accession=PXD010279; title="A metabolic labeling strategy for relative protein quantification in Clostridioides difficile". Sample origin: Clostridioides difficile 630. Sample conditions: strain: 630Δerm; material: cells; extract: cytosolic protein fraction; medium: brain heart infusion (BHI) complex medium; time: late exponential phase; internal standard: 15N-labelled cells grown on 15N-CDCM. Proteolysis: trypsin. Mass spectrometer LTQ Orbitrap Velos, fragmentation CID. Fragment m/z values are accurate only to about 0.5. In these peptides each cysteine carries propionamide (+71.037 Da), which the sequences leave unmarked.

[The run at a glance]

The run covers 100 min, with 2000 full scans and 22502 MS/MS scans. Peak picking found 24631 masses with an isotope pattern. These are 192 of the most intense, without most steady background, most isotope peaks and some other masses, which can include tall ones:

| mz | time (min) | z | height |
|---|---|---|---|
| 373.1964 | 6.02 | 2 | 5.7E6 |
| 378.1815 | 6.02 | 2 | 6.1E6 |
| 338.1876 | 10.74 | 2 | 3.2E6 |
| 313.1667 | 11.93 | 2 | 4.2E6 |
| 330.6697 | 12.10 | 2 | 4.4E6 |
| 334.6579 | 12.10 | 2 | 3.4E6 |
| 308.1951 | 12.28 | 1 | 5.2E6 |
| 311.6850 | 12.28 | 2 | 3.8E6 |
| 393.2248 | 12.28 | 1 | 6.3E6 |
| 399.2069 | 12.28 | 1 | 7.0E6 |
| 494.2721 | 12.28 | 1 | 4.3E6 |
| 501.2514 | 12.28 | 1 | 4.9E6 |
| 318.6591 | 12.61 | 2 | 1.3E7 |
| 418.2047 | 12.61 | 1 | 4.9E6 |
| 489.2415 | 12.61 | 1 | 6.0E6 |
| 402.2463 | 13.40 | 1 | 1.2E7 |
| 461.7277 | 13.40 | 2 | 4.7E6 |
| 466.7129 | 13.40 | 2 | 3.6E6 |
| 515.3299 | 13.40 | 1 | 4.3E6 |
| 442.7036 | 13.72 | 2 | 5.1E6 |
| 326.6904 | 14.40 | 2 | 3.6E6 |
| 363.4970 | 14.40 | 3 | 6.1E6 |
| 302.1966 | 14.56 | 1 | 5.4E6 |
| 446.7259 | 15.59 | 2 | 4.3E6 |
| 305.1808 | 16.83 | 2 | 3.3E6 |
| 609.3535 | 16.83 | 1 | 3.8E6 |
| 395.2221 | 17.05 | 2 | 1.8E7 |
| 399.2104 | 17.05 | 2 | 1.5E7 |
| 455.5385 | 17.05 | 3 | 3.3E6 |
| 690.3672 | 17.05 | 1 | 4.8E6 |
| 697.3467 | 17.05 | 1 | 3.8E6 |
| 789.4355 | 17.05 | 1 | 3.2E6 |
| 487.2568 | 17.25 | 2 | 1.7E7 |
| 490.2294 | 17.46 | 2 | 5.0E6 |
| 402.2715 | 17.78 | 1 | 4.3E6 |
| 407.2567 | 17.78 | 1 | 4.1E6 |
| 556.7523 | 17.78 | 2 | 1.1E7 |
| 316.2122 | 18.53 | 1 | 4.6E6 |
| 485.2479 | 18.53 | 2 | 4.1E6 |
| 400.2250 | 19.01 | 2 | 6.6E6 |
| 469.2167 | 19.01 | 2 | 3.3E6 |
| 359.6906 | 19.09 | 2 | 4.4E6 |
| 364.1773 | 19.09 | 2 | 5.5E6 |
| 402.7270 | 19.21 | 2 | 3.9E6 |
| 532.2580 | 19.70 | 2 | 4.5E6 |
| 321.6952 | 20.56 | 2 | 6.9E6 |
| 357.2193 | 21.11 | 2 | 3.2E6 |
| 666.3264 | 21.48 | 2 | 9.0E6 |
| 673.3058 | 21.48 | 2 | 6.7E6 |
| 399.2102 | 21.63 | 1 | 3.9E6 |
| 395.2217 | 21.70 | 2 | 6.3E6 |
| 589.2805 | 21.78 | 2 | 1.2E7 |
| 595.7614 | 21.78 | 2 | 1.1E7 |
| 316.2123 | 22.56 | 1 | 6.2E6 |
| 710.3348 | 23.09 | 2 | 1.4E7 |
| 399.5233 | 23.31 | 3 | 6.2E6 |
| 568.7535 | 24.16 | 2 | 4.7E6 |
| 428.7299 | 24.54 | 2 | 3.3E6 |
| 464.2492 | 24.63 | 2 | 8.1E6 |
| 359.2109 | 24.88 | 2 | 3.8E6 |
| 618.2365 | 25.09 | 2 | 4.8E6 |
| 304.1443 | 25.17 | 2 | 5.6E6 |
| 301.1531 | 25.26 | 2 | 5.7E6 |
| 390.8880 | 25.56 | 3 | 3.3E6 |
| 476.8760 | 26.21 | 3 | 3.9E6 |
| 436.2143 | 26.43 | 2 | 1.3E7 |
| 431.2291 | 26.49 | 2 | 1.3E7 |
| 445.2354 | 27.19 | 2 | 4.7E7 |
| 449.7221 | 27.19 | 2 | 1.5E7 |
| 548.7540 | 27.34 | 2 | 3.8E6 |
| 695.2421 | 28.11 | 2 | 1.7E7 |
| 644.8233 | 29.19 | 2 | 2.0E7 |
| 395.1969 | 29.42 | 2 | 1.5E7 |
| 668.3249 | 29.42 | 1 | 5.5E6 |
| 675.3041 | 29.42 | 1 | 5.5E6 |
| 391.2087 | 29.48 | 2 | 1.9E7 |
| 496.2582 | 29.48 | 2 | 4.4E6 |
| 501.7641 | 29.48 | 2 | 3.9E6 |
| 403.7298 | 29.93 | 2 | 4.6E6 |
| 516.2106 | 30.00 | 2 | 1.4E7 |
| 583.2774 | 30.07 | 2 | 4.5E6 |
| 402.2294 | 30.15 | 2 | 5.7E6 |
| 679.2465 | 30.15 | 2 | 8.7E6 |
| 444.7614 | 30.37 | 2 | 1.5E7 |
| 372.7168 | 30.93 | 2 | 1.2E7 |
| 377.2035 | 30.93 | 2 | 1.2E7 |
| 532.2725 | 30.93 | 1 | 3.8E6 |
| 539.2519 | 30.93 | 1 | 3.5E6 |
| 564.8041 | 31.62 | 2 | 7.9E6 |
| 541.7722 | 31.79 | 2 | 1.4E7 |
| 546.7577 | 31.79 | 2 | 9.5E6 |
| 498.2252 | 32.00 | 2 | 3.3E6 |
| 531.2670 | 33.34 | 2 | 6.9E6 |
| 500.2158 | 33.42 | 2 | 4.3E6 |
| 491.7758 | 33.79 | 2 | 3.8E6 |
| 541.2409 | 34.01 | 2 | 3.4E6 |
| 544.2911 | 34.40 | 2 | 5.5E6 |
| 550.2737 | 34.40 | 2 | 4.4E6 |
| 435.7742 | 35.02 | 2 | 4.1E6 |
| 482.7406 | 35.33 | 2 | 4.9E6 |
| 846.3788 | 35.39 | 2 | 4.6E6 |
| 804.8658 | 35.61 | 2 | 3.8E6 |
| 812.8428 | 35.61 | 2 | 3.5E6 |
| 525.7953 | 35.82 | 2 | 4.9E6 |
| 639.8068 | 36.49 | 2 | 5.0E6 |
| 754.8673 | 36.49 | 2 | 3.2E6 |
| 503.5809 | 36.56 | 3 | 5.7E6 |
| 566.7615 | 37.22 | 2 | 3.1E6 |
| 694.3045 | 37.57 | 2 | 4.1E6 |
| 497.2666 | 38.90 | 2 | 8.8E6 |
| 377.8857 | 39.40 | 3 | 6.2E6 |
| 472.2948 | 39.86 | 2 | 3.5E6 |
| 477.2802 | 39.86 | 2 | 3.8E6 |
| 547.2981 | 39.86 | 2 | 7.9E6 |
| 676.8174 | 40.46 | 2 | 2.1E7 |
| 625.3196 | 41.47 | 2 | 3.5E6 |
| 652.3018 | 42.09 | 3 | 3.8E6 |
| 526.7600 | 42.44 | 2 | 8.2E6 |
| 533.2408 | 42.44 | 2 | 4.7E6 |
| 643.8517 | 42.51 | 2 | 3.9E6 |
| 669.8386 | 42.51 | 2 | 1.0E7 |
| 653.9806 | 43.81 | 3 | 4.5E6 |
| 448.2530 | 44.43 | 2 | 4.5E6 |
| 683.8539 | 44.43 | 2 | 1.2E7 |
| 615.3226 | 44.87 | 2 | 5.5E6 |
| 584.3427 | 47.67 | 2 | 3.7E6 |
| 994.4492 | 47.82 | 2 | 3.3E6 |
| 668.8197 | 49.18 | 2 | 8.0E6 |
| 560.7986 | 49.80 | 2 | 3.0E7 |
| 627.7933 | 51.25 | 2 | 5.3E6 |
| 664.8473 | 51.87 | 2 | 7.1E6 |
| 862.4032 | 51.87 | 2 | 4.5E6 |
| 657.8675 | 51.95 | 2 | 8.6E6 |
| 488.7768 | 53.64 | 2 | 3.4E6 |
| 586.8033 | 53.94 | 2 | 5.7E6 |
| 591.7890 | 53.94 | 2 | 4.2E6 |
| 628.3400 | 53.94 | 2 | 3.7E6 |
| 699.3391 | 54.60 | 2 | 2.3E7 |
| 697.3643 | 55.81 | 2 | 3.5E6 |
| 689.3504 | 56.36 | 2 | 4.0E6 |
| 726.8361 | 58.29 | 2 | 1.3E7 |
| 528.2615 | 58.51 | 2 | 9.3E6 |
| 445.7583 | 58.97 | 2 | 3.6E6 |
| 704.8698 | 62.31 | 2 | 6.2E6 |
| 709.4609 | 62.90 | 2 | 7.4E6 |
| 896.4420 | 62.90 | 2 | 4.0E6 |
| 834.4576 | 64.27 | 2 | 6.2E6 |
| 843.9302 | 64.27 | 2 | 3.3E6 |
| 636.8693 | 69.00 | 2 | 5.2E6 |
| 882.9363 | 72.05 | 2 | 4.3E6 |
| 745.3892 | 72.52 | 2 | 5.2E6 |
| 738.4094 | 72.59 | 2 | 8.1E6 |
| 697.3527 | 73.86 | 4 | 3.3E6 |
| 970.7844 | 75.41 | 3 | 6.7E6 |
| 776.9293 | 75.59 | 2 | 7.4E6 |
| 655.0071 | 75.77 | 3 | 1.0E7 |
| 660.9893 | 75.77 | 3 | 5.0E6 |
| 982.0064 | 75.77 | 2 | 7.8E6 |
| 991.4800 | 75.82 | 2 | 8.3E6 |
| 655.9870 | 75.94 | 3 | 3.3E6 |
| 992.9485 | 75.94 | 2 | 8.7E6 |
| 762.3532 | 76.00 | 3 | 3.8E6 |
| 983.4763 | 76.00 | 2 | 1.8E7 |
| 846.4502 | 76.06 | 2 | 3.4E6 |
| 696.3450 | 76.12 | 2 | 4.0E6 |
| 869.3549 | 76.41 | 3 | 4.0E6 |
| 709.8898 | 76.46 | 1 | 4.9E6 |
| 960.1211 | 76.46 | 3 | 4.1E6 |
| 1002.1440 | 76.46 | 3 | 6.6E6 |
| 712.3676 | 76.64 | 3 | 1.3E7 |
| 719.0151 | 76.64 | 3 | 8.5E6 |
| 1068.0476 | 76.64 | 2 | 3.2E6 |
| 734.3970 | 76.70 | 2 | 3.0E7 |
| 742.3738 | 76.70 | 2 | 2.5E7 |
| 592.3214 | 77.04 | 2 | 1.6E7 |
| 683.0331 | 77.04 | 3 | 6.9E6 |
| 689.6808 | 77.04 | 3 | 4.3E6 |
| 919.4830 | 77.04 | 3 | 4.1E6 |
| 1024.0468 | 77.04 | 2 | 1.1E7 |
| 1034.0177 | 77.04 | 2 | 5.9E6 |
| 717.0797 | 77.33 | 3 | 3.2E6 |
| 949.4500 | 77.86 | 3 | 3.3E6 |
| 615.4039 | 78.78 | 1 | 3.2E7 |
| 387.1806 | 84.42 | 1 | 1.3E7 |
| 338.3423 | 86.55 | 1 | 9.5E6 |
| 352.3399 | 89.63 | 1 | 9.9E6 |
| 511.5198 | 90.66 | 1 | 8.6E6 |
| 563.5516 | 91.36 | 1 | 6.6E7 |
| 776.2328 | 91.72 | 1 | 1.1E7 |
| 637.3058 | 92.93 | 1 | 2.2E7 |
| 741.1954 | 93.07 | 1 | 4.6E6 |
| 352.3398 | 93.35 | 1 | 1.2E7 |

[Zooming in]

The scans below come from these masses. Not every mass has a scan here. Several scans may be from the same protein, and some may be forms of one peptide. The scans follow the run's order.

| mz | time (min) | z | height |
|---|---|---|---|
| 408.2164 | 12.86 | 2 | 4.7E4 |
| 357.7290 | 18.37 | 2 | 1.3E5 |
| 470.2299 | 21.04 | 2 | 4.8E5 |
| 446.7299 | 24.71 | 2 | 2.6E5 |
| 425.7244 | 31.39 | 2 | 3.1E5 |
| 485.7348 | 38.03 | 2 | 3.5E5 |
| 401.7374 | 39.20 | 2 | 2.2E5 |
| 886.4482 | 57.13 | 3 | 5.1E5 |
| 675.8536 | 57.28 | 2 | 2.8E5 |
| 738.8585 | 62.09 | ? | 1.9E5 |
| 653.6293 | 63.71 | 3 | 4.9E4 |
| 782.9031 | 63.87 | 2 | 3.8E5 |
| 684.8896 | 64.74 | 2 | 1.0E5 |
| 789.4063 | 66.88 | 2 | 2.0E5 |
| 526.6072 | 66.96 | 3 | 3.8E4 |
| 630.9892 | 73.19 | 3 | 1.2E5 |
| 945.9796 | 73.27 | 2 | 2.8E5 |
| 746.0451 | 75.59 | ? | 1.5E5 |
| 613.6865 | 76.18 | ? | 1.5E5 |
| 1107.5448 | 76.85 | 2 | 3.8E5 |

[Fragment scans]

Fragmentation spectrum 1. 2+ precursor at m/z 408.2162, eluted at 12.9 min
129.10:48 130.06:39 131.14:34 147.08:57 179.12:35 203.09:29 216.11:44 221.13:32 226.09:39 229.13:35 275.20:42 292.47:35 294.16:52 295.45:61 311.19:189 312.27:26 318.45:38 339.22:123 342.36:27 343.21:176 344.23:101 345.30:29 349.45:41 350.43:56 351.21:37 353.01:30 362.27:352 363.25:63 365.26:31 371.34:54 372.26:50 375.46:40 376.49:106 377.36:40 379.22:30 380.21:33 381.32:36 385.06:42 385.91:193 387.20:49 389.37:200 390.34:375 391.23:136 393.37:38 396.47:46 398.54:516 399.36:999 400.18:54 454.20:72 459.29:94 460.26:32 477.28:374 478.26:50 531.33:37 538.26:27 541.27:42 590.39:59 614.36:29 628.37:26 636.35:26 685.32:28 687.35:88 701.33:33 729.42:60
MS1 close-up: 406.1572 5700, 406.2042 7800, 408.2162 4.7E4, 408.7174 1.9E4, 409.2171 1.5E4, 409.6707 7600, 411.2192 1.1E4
Annotation: 147.08 [y1 +K], 275.20 [y2 +K], 362.27 [y3 +S], 477.28 [y4 +D], 590.39 [y5 +I], 226.09 [b2 +[Gln->pyro-Glu]-QN], 339.22 [b3 +I], 454.20 [b4 +D], 541.27 [b5 +S], 129.10 [y1-H2O], 459.29 [y4-H2O], 687.35 [y6-NH3], 311.19 [a3], 399.36 [prec-H2O(2+)], 363.25 [y3 iso1], 478.26 [y4 iso1]
Candidate sequences:
* [Gln->pyro-Glu]-QNIDSKK [0.99]
From: Putative component of 'biosynthetic module' domain-containing protein (CD630_16380, Q186J4)

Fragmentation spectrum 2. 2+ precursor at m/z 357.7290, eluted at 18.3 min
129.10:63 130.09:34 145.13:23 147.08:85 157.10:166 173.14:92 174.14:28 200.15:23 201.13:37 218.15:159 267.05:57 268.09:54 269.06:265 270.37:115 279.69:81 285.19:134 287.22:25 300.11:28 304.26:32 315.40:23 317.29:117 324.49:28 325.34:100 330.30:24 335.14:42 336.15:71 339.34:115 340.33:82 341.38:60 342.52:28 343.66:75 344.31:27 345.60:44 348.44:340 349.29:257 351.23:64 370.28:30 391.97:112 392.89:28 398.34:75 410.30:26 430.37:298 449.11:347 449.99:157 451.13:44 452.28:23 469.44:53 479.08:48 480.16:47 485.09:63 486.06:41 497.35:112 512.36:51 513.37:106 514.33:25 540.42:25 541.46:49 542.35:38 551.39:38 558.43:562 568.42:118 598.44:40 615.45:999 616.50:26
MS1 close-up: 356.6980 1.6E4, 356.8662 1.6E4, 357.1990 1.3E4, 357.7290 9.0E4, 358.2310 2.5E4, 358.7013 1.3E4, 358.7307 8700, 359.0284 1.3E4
Annotation: 147.08 [y1 +K], 218.15 [y2 +A], 317.29 [y3 +V], 430.37 [y4 +L], 558.43 [y5 +Q], 279.69 [y5(2+)], 615.45 [y6 +G], 157.10 [b2 +VG], 285.19 [b3 +Q], 398.34 [b4 +L], 497.35 [b5 +V], 568.42 [b6 +A], 200.15 [y2-H2O], 598.44 [y6-NH3], 551.39 [b6-NH3], 348.44 [prec-H2O(2+)], 616.50 [y6 iso1]
Candidate sequences:
* VGQLVAK [0.99]
From: UPF0210 protein CD630_26260 (CD630_26260, Q182V9)

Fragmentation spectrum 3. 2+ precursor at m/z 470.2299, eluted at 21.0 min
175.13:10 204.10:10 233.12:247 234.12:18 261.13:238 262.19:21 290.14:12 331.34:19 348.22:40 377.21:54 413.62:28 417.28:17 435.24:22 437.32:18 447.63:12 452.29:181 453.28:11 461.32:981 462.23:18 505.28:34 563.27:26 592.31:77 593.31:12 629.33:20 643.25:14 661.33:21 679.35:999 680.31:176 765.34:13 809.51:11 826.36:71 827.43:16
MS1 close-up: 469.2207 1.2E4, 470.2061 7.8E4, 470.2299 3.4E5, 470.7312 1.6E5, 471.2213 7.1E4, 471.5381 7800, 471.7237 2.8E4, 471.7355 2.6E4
Annotation: 175.13 [y1 +R], 290.14 [y2 +D], 377.21 [y3 +S], 505.28 [y4 +Q], 592.31 [y5 +S], 679.35 [y6 +S], 826.36 [y7 +F], 413.62 [y7(2+)], 261.13 [b2 +IF], 348.22 [b3 +S], 435.24 [b4 +S], 563.27 [b5 +Q], 765.34 [b7 +SD], 661.33 [y6-H2O], 233.12 [a2], 461.32 [prec-H2O(2+)], 593.31 [y5 iso1], 680.31 [y6 iso1], 827.43 [y7 iso1]
Candidate sequences:
* IFSSQSDR [0.99]
From: Putative component of 'biosynthetic module' domain-containing protein (CD630_16380, Q186J4)

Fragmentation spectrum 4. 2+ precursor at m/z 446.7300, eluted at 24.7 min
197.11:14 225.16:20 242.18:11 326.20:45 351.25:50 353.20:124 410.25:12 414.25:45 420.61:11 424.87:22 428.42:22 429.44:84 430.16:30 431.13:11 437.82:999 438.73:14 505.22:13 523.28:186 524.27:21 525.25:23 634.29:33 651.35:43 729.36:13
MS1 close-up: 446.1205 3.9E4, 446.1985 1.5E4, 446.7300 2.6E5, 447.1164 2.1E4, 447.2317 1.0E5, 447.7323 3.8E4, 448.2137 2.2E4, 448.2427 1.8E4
Annotation: 351.25 [y3 +GFK], 523.28 [y5 +GD], 651.35 [y6 +Q], 326.20 [y6(2+)], 634.29 [y6-NH3], 225.16 [b2-NH3], 353.20 [b3-NH3], 525.25 [b5-NH3], 437.82 [prec-H2O(2+)]
Candidate sequences:
* QLQGDGFK [0.90]
From: Radical SAM-family protein (CD630_27490, Q183I6)

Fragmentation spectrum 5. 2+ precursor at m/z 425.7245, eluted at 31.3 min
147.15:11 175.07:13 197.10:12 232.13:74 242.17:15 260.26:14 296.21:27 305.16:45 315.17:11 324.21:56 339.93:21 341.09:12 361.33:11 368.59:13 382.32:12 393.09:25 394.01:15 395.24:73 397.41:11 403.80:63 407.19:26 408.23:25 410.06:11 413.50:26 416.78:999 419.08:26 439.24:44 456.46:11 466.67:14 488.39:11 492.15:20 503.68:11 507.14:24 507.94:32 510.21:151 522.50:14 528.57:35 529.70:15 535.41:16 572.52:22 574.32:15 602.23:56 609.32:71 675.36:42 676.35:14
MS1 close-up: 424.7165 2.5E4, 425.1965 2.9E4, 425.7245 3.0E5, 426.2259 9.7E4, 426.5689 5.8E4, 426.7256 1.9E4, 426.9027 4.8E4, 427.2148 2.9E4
Annotation: 232.13 [y2 +GR], 395.24 [y3 +Y], 510.21 [y4 +D], 609.32 [y5 +V], 305.16 [y5(2+)], 492.15 [y4-H2O], 324.21 [b3-NH3], 439.24 [b4-NH3], 602.23 [b5-NH3], 416.78 [prec-H2O(2+)]
Candidate sequences:
* QLVDYGR [0.99]
From: Radical SAM-family protein (CD630_27490, Q183I6)

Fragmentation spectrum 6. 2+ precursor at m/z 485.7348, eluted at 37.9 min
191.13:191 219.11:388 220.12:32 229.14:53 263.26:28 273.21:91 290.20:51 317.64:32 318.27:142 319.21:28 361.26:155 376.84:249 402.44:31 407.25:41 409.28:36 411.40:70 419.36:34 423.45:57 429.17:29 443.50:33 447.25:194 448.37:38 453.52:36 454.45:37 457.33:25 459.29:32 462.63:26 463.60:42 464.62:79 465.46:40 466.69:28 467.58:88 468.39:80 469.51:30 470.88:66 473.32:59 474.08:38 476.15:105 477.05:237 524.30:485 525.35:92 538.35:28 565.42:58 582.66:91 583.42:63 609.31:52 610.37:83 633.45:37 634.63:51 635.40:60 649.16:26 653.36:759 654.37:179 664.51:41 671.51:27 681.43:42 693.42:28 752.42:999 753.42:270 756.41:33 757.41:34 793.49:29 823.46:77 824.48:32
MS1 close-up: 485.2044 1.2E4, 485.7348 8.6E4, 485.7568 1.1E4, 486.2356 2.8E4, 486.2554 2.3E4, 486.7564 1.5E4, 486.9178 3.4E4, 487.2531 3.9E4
Annotation: 361.26 [y3 +ADR], 524.30 [y4 +Y], 653.36 [y5 +E], 752.42 [y6 +V], 376.84 [y6(2+)], 823.46 [y7 +A], 219.11 [b2 +FA], 318.27 [b3 +V], 447.25 [b4 +E], 610.37 [b5 +Y], 681.43 [b6 +A], 273.21 [y2-NH3], 635.40 [y5-H2O], 191.13 [a2], 477.05 [prec-H2O(2+)], 448.37 [b4 iso1], 525.35 [y4 iso1], 654.37 [y5 iso1], 753.42 [y6 iso1], 824.48 [y7 iso1]
Candidate sequences:
* FAVEYADR [0.99]
From: Radical SAM-family protein (CD630_27490, Q183I6)

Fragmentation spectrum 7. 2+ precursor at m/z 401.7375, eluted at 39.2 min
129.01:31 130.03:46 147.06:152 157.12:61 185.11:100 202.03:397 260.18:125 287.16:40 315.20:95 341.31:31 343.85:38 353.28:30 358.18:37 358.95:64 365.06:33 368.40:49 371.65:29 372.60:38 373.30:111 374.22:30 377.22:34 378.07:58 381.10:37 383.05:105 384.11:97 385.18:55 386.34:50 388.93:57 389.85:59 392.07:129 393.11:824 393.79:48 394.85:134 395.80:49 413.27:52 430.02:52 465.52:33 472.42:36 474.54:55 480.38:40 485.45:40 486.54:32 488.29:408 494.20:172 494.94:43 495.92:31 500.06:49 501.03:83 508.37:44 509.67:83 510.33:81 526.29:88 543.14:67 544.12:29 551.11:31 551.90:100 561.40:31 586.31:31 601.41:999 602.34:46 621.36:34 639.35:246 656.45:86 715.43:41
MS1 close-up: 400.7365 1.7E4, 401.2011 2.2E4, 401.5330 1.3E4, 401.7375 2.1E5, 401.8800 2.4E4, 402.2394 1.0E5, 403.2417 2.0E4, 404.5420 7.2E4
Annotation: 147.06 [y1 +K], 260.18 [y2 +L], 373.30 [y3 +I], 488.29 [y4 +D], 601.41 [y5 +I], 715.43 [y6 +N], 202.03 [b2 +SN], 315.20 [b3 +I], 656.45 [b6 +DIL], 130.03 [y1-NH3], 185.11 [b2-NH3], 526.29 [b5-NH3], 639.35 [b6-NH3], 287.16 [a3], 393.11 [prec-H2O(2+)], 374.22 [y3 iso1], 602.34 [y5 iso1]
Candidate sequences:
* SNIDILK [0.99]
From: Putative component of 'biosynthetic module' domain-containing protein (CD630_16380, Q186J4)

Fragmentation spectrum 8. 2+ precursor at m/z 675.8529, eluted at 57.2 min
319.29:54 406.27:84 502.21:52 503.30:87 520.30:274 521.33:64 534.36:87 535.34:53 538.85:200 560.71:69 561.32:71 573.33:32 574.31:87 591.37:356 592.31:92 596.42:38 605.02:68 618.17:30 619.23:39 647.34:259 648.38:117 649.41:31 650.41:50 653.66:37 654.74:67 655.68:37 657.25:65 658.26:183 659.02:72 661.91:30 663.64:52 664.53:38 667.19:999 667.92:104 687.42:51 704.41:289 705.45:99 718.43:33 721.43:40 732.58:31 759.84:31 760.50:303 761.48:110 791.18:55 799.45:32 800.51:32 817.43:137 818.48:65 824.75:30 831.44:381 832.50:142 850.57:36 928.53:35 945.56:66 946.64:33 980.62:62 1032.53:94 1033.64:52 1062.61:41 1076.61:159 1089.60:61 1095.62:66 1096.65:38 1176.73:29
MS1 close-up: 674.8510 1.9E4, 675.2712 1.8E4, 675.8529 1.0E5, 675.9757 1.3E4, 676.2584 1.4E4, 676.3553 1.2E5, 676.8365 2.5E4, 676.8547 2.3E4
Annotation: 319.29 [y3 +GSR], 406.27 [y4 +S], 520.30 [y5 +N], 591.37 [y6 +A], 704.41 [y7 +I], 817.43 [y8 +L], 980.62 [y9 +Y], 1095.62 [y10 +D], 534.36 [b5], 647.34 [b6 +L], 760.50 [b7 +I], 831.44 [b8 +A], 945.56 [b9 +N], 1032.53 [b10 +S], 1089.60 [b11 +G], 1176.73 [b12 +S], 502.21 [y5-H2O], 503.30 [y5-NH3], 573.33 [y6-H2O], 574.31 [y6-NH3], 687.42 [y7-NH3], 799.45 [y8-H2O], 928.53 [b9-NH3], 667.19 [prec-H2O(2+)], 521.33 [y5 iso1], 592.31 [y6 iso1], 648.38 [b6 iso1], 705.45 [y7 iso1], 761.48 [b7 iso1], 818.48 [y8 iso1], 832.50 [b8 iso1], 946.64 [b9 iso1], 1033.64 [b10 iso1], 1096.65 [y10 iso1]
Candidate sequences:
* AAIDYLIANSGSR [0.99]
From: Radical SAM-family protein (CD630_27490, Q183I6)

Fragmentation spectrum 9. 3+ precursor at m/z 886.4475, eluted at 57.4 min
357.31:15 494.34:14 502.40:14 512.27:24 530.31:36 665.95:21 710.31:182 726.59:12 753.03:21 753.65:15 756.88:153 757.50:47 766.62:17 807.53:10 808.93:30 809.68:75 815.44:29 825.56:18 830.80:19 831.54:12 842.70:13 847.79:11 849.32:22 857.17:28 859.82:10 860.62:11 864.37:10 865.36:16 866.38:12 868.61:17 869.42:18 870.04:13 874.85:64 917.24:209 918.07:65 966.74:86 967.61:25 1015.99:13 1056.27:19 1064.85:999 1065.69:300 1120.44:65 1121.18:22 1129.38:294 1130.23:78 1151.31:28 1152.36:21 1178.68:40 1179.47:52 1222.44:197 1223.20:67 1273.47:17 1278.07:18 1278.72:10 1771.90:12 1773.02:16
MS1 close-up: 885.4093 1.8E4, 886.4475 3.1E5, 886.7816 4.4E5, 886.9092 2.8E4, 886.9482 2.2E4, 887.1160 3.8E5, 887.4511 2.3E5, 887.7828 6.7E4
Annotation: 665.95 [y11(2+)], 917.24 [y16(2+)], 966.74 [y17(2+) +V], 1064.85 [y19(2+) +PV], 710.31 [y19(3+)], 1129.38 [y20(2+) +E], 1178.68 [y21(2+) +V], 1222.44 [y22(2+) +S], 815.44 [y22(3+)], 530.31 [b5], 1771.90 [b17], 1151.31 [b21(2+)], 757.50 [y13-H2O(2+)], 512.27 [b5-H2O], 1773.02 [b17 iso1]
Candidate sequences:
* LTSVEPVVGDESNPYALREEDLPK [0.99]
From: Radical SAM-family protein (CD630_27490, Q183I6)

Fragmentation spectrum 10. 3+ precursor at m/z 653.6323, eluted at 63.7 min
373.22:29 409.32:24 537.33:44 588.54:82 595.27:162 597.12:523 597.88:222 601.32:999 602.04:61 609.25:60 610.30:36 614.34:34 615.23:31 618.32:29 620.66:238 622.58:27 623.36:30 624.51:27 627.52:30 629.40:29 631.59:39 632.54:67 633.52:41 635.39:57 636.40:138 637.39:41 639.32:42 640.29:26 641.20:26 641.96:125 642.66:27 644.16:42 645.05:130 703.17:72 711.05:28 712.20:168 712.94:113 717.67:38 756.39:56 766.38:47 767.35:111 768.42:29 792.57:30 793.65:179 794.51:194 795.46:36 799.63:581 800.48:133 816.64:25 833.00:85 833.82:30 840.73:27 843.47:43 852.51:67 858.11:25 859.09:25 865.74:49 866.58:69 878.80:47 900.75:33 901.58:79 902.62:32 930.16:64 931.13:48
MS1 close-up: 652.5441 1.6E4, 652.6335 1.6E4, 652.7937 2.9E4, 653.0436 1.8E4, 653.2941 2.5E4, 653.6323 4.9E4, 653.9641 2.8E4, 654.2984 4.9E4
Annotation: -
Candidate sequences: unknown

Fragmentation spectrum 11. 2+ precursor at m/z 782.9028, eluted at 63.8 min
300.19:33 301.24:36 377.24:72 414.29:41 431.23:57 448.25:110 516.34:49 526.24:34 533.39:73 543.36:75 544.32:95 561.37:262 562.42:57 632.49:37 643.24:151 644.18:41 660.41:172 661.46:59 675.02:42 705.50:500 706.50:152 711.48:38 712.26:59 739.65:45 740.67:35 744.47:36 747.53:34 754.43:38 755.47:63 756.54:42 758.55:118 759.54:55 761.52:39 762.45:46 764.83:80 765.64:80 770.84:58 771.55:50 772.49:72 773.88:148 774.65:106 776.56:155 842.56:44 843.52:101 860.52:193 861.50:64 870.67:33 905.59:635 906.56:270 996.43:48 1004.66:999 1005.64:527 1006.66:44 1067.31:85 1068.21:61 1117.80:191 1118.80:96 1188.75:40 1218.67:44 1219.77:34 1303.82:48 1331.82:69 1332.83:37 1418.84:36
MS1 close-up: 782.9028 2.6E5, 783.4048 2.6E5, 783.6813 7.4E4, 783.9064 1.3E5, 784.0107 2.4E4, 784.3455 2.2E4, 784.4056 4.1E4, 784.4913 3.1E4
Annotation: 705.50 [y6], 776.56 [y7 +A], 905.59 [y8 +E], 1004.66 [y9 +V], 1117.80 [y10 +I], 1188.75 [y11 +A], 1303.82 [y12 +D], 377.24 [b3 +FND], 448.25 [b4 +A], 561.37 [b5 +I], 660.41 [b6 +V], 860.52 [b8 +EA], 1218.67 [b11 +PNF], 1331.82 [b12 +L], 1418.84 [b13 +S], 758.55 [y7-H2O], 431.23 [b4-NH3], 543.36 [b5-H2O], 544.32 [b5-NH3], 771.55 [b7-H2O], 772.49 [b7-NH3], 842.56 [b8-H2O], 843.52 [b8-NH3], 533.39 [a5], 632.49 [a6], 761.52 [a7], 773.88 [prec-H2O(2+)], 562.42 [b5 iso1], 661.46 [b6 iso1], 706.50 [y6 iso1], 861.50 [b8 iso1], 906.56 [y8 iso1], 1005.64 [y9 iso1], 1118.80 [y10 iso1], 1219.77 [b11 iso1], 1332.83 [b12 iso1]
Candidate sequences:
* FNDAIVEAPNFLSK [0.99]
From: Putative component of 'biosynthetic module' domain-containing protein (CD630_16380, Q186J4)

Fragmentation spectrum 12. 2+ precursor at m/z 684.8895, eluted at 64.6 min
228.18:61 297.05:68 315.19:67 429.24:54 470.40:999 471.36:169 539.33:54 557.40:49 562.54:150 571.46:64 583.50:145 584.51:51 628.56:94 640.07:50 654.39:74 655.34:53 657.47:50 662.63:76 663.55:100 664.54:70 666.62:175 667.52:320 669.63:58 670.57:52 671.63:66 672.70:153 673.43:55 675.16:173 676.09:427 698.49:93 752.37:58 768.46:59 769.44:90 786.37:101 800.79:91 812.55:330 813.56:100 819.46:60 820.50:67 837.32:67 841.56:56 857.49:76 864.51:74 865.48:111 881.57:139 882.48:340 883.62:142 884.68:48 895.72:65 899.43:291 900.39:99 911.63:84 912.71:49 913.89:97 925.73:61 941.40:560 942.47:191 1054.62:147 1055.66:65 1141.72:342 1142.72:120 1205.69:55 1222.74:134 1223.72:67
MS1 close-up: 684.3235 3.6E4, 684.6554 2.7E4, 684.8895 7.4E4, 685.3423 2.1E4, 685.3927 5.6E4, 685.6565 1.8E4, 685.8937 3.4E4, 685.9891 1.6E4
Annotation: 470.40 [y4], 583.50 [y5 +I], 698.49 [y6 +D], 812.55 [y7 +N], 941.40 [y8 +E], 1054.62 [y9 +L], 1141.72 [y10 +S], 571.46 [y10(2+)], 628.56 [y11(2+) +N], 228.18 [b2 +LN], 315.19 [b3 +S], 557.40 [b5 +LE], 786.37 [b7 +ND], 899.43 [b8 +I], 1222.74 [b11 +PLL], 562.54 [y10-H2O(2+)], 539.33 [b5-H2O], 654.39 [b6-NH3], 768.46 [b7-H2O], 769.44 [b7-NH3], 881.57 [b8-H2O], 882.48 [b8-NH3], 1205.69 [b11-NH3], 676.09 [prec-H2O(2+)], 584.51 [y5 iso1], 813.56 [y7 iso1], 883.62 [b8-NH3 iso1], 900.39 [b8 iso1], 942.47 [y8 iso1], 1055.66 [y9 iso1], 1142.72 [y10 iso1], 1223.72 [b11 iso1]
Candidate sequences:
* LNSLENDIPLLK [0.99]
From: Putative component of 'biosynthetic module' domain-containing protein (CD630_16380, Q186J4)

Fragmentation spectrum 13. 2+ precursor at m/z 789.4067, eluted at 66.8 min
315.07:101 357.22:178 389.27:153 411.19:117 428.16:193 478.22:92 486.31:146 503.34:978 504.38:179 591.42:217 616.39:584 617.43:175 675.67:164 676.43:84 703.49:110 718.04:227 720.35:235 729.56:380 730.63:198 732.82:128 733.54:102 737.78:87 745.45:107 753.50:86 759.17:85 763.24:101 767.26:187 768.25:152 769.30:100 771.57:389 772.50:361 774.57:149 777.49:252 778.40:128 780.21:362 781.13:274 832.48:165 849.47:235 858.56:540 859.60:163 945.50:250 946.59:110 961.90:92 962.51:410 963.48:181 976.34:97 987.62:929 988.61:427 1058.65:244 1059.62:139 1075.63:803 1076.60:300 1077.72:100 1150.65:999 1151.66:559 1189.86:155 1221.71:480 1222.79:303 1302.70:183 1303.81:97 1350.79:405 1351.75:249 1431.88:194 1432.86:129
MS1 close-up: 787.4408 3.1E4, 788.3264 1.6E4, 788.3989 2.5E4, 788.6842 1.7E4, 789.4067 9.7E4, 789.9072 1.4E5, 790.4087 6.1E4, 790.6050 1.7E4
Annotation: 389.27 [y3 +LEK], 503.34 [y4 +N], 616.39 [y5 +L], 729.56 [y6 +I], 858.56 [y7 +E], 987.62 [y8 +E], 1150.65 [y9 +Y], 1221.71 [y10 +A], 1350.79 [y11 +E], 357.22 [b3 +INE], 428.16 [b4 +A], 591.42 [b5 +Y], 720.35 [b6 +E], 849.47 [b7 +E], 962.51 [b8 +I], 1075.63 [b9 +L], 1302.70 [b11 +NL], 1431.88 [b12 +E], 486.31 [y4-NH3], 411.19 [b4-NH3], 832.48 [b7-NH3], 945.50 [b8-NH3], 1058.65 [b9-NH3], 780.21 [prec-H2O(2+)], 504.38 [y4 iso1], 617.43 [y5 iso1], 730.63 [y6 iso1], 859.60 [y7 iso1], 946.59 [b8-NH3 iso1], 963.48 [b8 iso1], 988.61 [y8 iso1], 1059.62 [b9-NH3 iso1], 1076.60 [b9 iso1], 1151.66 [y9 iso1], 1222.79 [y10 iso1], 1303.81 [b11 iso1], 1351.75 [y11 iso1], 1432.86 [b12 iso1]
Candidate sequences:
* INEAYEEILNLEK [0.99]
From: Radical SAM-family protein (CD630_27490, Q183I6)

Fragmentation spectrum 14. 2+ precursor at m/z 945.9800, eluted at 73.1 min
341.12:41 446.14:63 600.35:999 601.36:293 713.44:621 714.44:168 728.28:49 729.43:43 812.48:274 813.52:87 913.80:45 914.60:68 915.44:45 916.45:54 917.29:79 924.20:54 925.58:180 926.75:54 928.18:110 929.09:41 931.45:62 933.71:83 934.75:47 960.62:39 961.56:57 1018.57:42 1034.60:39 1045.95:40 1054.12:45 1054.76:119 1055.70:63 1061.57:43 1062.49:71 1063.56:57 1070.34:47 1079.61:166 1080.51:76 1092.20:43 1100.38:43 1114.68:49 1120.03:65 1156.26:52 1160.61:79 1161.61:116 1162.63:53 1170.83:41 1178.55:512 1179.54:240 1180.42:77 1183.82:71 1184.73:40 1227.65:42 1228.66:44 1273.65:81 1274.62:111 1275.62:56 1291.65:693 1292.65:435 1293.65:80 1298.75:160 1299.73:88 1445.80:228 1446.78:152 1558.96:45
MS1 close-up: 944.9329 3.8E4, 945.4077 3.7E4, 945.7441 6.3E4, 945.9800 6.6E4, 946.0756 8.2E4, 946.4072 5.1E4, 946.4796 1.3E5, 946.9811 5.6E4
Annotation: 600.35 [y5], 713.44 [y6 +L], 812.48 [y7 +V], 925.58 [y8 +I], 1054.76 [y9 +E], 1183.82 [y10 +E], 1298.75 [y11 +D], 1445.80 [y12 +F], 1558.96 [y13 +I], 446.14 [b4], 1079.61 [b9], 1178.55 [b10 +V], 1291.65 [b11 +L], 1061.57 [b9-H2O], 1062.49 [b9-NH3], 1160.61 [b10-H2O], 1161.61 [b10-NH3], 1273.65 [b11-H2O], 1274.62 [b11-NH3], 601.36 [y5 iso1], 714.44 [y6 iso1], 813.52 [y7 iso1], 926.75 [y8 iso1], 1055.70 [y9 iso1], 1063.56 [b9-NH3 iso1], 1080.51 [b9 iso1], 1162.63 [b10-NH3 iso1], 1179.54 [b10 iso1], 1184.73 [y10 iso1], 1275.62 [b11-NH3 iso1], 1292.65 [b11 iso1], 1299.73 [y11 iso1], 1446.78 [y12 iso1]
Candidate sequences:
* M[Oxidation]ANIFDEEIVLPENLK [0.99]
From: Radical SAM-family protein (CD630_27490, Q183I6)

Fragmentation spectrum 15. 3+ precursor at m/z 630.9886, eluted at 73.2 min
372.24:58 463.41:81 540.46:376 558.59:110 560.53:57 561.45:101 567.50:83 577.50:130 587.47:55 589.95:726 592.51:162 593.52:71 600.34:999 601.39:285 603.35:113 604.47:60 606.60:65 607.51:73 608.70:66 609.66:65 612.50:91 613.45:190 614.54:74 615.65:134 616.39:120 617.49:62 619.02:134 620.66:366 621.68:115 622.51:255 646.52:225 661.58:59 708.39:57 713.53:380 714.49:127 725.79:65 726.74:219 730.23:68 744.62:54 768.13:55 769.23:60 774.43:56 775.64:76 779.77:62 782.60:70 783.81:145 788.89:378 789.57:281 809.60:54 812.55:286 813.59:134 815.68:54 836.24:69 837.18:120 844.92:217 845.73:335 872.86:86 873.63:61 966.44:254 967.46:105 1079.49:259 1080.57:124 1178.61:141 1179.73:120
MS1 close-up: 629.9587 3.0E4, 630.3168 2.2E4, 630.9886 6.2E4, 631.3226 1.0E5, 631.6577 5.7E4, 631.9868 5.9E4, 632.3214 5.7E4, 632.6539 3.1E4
Same neutral mass as scan 14, in a different charge state and at about the same time. The peaks in common include scan 14's b9, b10, y5, y6 and y7.
Annotation: 600.34 [y5], 713.53 [y6 +L], 812.55 [y7 +V], 463.41 [y8(2+) +I], 592.51 [y10(2+) +EE], 837.18 [y14(2+)], 708.39 [b6], 966.44 [b8 +EE], 1079.49 [b9 +I], 540.46 [b9(2+)], 1178.61 [b10 +V], 589.95 [b10(2+)], 646.52 [b11(2+) +L], 872.86 [y15(2+) or b15(2+)], 601.39 [y5 iso1], 714.49 [y6 iso1], 813.59 [y7 iso1], 967.46 [b8 iso1], 1080.57 [b9 iso1], 1179.73 [b10 iso1]
Candidate sequences:
* M[Oxidation]ANIFDEEIVLPENLK [0.99]
From: Radical SAM-family protein (CD630_27490, Q183I6)

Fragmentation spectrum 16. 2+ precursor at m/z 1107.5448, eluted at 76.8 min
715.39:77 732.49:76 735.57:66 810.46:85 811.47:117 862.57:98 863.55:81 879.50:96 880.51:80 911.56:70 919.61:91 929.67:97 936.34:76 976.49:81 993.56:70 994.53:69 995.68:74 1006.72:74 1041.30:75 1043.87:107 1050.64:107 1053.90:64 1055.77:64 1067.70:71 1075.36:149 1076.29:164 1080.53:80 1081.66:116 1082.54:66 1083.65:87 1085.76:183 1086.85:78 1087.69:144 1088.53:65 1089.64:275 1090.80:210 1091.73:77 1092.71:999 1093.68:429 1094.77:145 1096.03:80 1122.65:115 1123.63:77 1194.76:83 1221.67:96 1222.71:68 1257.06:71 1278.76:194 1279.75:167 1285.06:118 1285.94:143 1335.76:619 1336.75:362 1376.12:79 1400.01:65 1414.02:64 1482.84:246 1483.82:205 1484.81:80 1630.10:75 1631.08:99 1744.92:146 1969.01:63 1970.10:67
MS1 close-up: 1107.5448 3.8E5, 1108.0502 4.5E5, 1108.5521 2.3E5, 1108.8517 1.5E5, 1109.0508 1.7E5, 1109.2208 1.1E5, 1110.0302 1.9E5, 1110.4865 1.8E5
Annotation: 735.57 [y6], 995.68 [y8 +LM[Oxidation]], 1092.71 [y9 +P], 1221.67 [y10 +E], 1278.76 [y11 +G], 1335.76 [y12 +G], 1482.84 [y13 +F], 1744.92 [y15 +DF], 929.67 [y16(2+) +I], 1050.64 [y18(2+) +LE], 732.49 [b6], 879.50 [b7 +F], 993.56 [b9 +GG], 1122.65 [b10 +E], 715.39 [b6-NH3], 862.57 [b7-NH3], 919.61 [b8-NH3], 976.49 [b9-NH3], 1093.68 [y9 iso1], 1123.63 [b10 iso1], 1222.71 [y10 iso1], 1279.75 [y11 iso1], 1336.75 [y12 iso1], 1483.82 [y13 iso1]
Candidate sequences:
* NLEIDFFGGEPLM[Oxidation]NFEVVK [0.99]
From: Radical SAM-family protein (CD630_27490, Q183I6)

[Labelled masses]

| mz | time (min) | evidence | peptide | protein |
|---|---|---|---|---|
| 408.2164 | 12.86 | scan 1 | [Gln->pyro-Glu]-QNIDSKK | Putative component of 'biosynthetic module' domain-containing protein (Q186J4) |
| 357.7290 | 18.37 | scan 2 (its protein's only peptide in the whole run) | VGQLVAK | UPF0210 protein CD630_26260 (Q182V9) (rests on one peptide) |
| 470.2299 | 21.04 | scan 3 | IFSSQSDR | Putative component of 'biosynthetic module' domain-containing protein (Q186J4) |
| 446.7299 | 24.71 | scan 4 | QLQGDGFK | Radical SAM-family protein (Q183I6) |
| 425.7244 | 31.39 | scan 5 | QLVDYGR | Radical SAM-family protein (Q183I6) |
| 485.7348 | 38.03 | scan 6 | FAVEYADR | Radical SAM-family protein (Q183I6) |
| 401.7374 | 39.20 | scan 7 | SNIDILK | Putative component of 'biosynthetic module' domain-containing protein (Q186J4) |
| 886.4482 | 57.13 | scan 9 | LTSVEPVVGDESNPYALREEDLPK | Radical SAM-family protein (Q183I6) |
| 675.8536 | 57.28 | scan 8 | AAIDYLIANSGSR | Radical SAM-family protein (Q183I6) |
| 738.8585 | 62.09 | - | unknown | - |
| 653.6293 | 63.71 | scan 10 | unknown | - |
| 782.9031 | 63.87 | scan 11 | FNDAIVEAPNFLSK | Putative component of 'biosynthetic module' domain-containing protein (Q186J4) |
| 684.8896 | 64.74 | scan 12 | LNSLENDIPLLK | Putative component of 'biosynthetic module' domain-containing protein (Q186J4) |
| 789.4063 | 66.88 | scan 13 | INEAYEEILNLEK | Radical SAM-family protein (Q183I6) |
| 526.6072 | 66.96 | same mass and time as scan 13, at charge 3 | INEAYEEILNLEK | Radical SAM-family protein (Q183I6) |
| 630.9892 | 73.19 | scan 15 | M[Oxidation]ANIFDEEIVLPENLK | Radical SAM-family protein (Q183I6) |
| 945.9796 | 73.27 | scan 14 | M[Oxidation]ANIFDEEIVLPENLK | Radical SAM-family protein (Q183I6) |
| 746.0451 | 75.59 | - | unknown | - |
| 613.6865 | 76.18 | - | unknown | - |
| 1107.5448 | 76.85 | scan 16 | NLEIDFFGGEPLM[Oxidation]NFEVVK | Radical SAM-family protein (Q183I6) |

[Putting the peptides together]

- Scans 1, 3, 7, 11 and 12: 5 peptides of Putative component of 'biosynthetic module' domain-containing protein (CD630_16380, Q186J4). These scans cover residues 10-17, 51-57, 188-194, 292-305 and 500-511 of its 520 residues.
- Scans 4, 5, 6, 8, 9, 13, 14, 15 and 16: 8 peptides of Radical SAM-family protein (CD630_27490, Q183I6). These scans cover residues 58-70, 132-144, 146-171, 278-301, 309-324 and 374-389 of its 459 residues.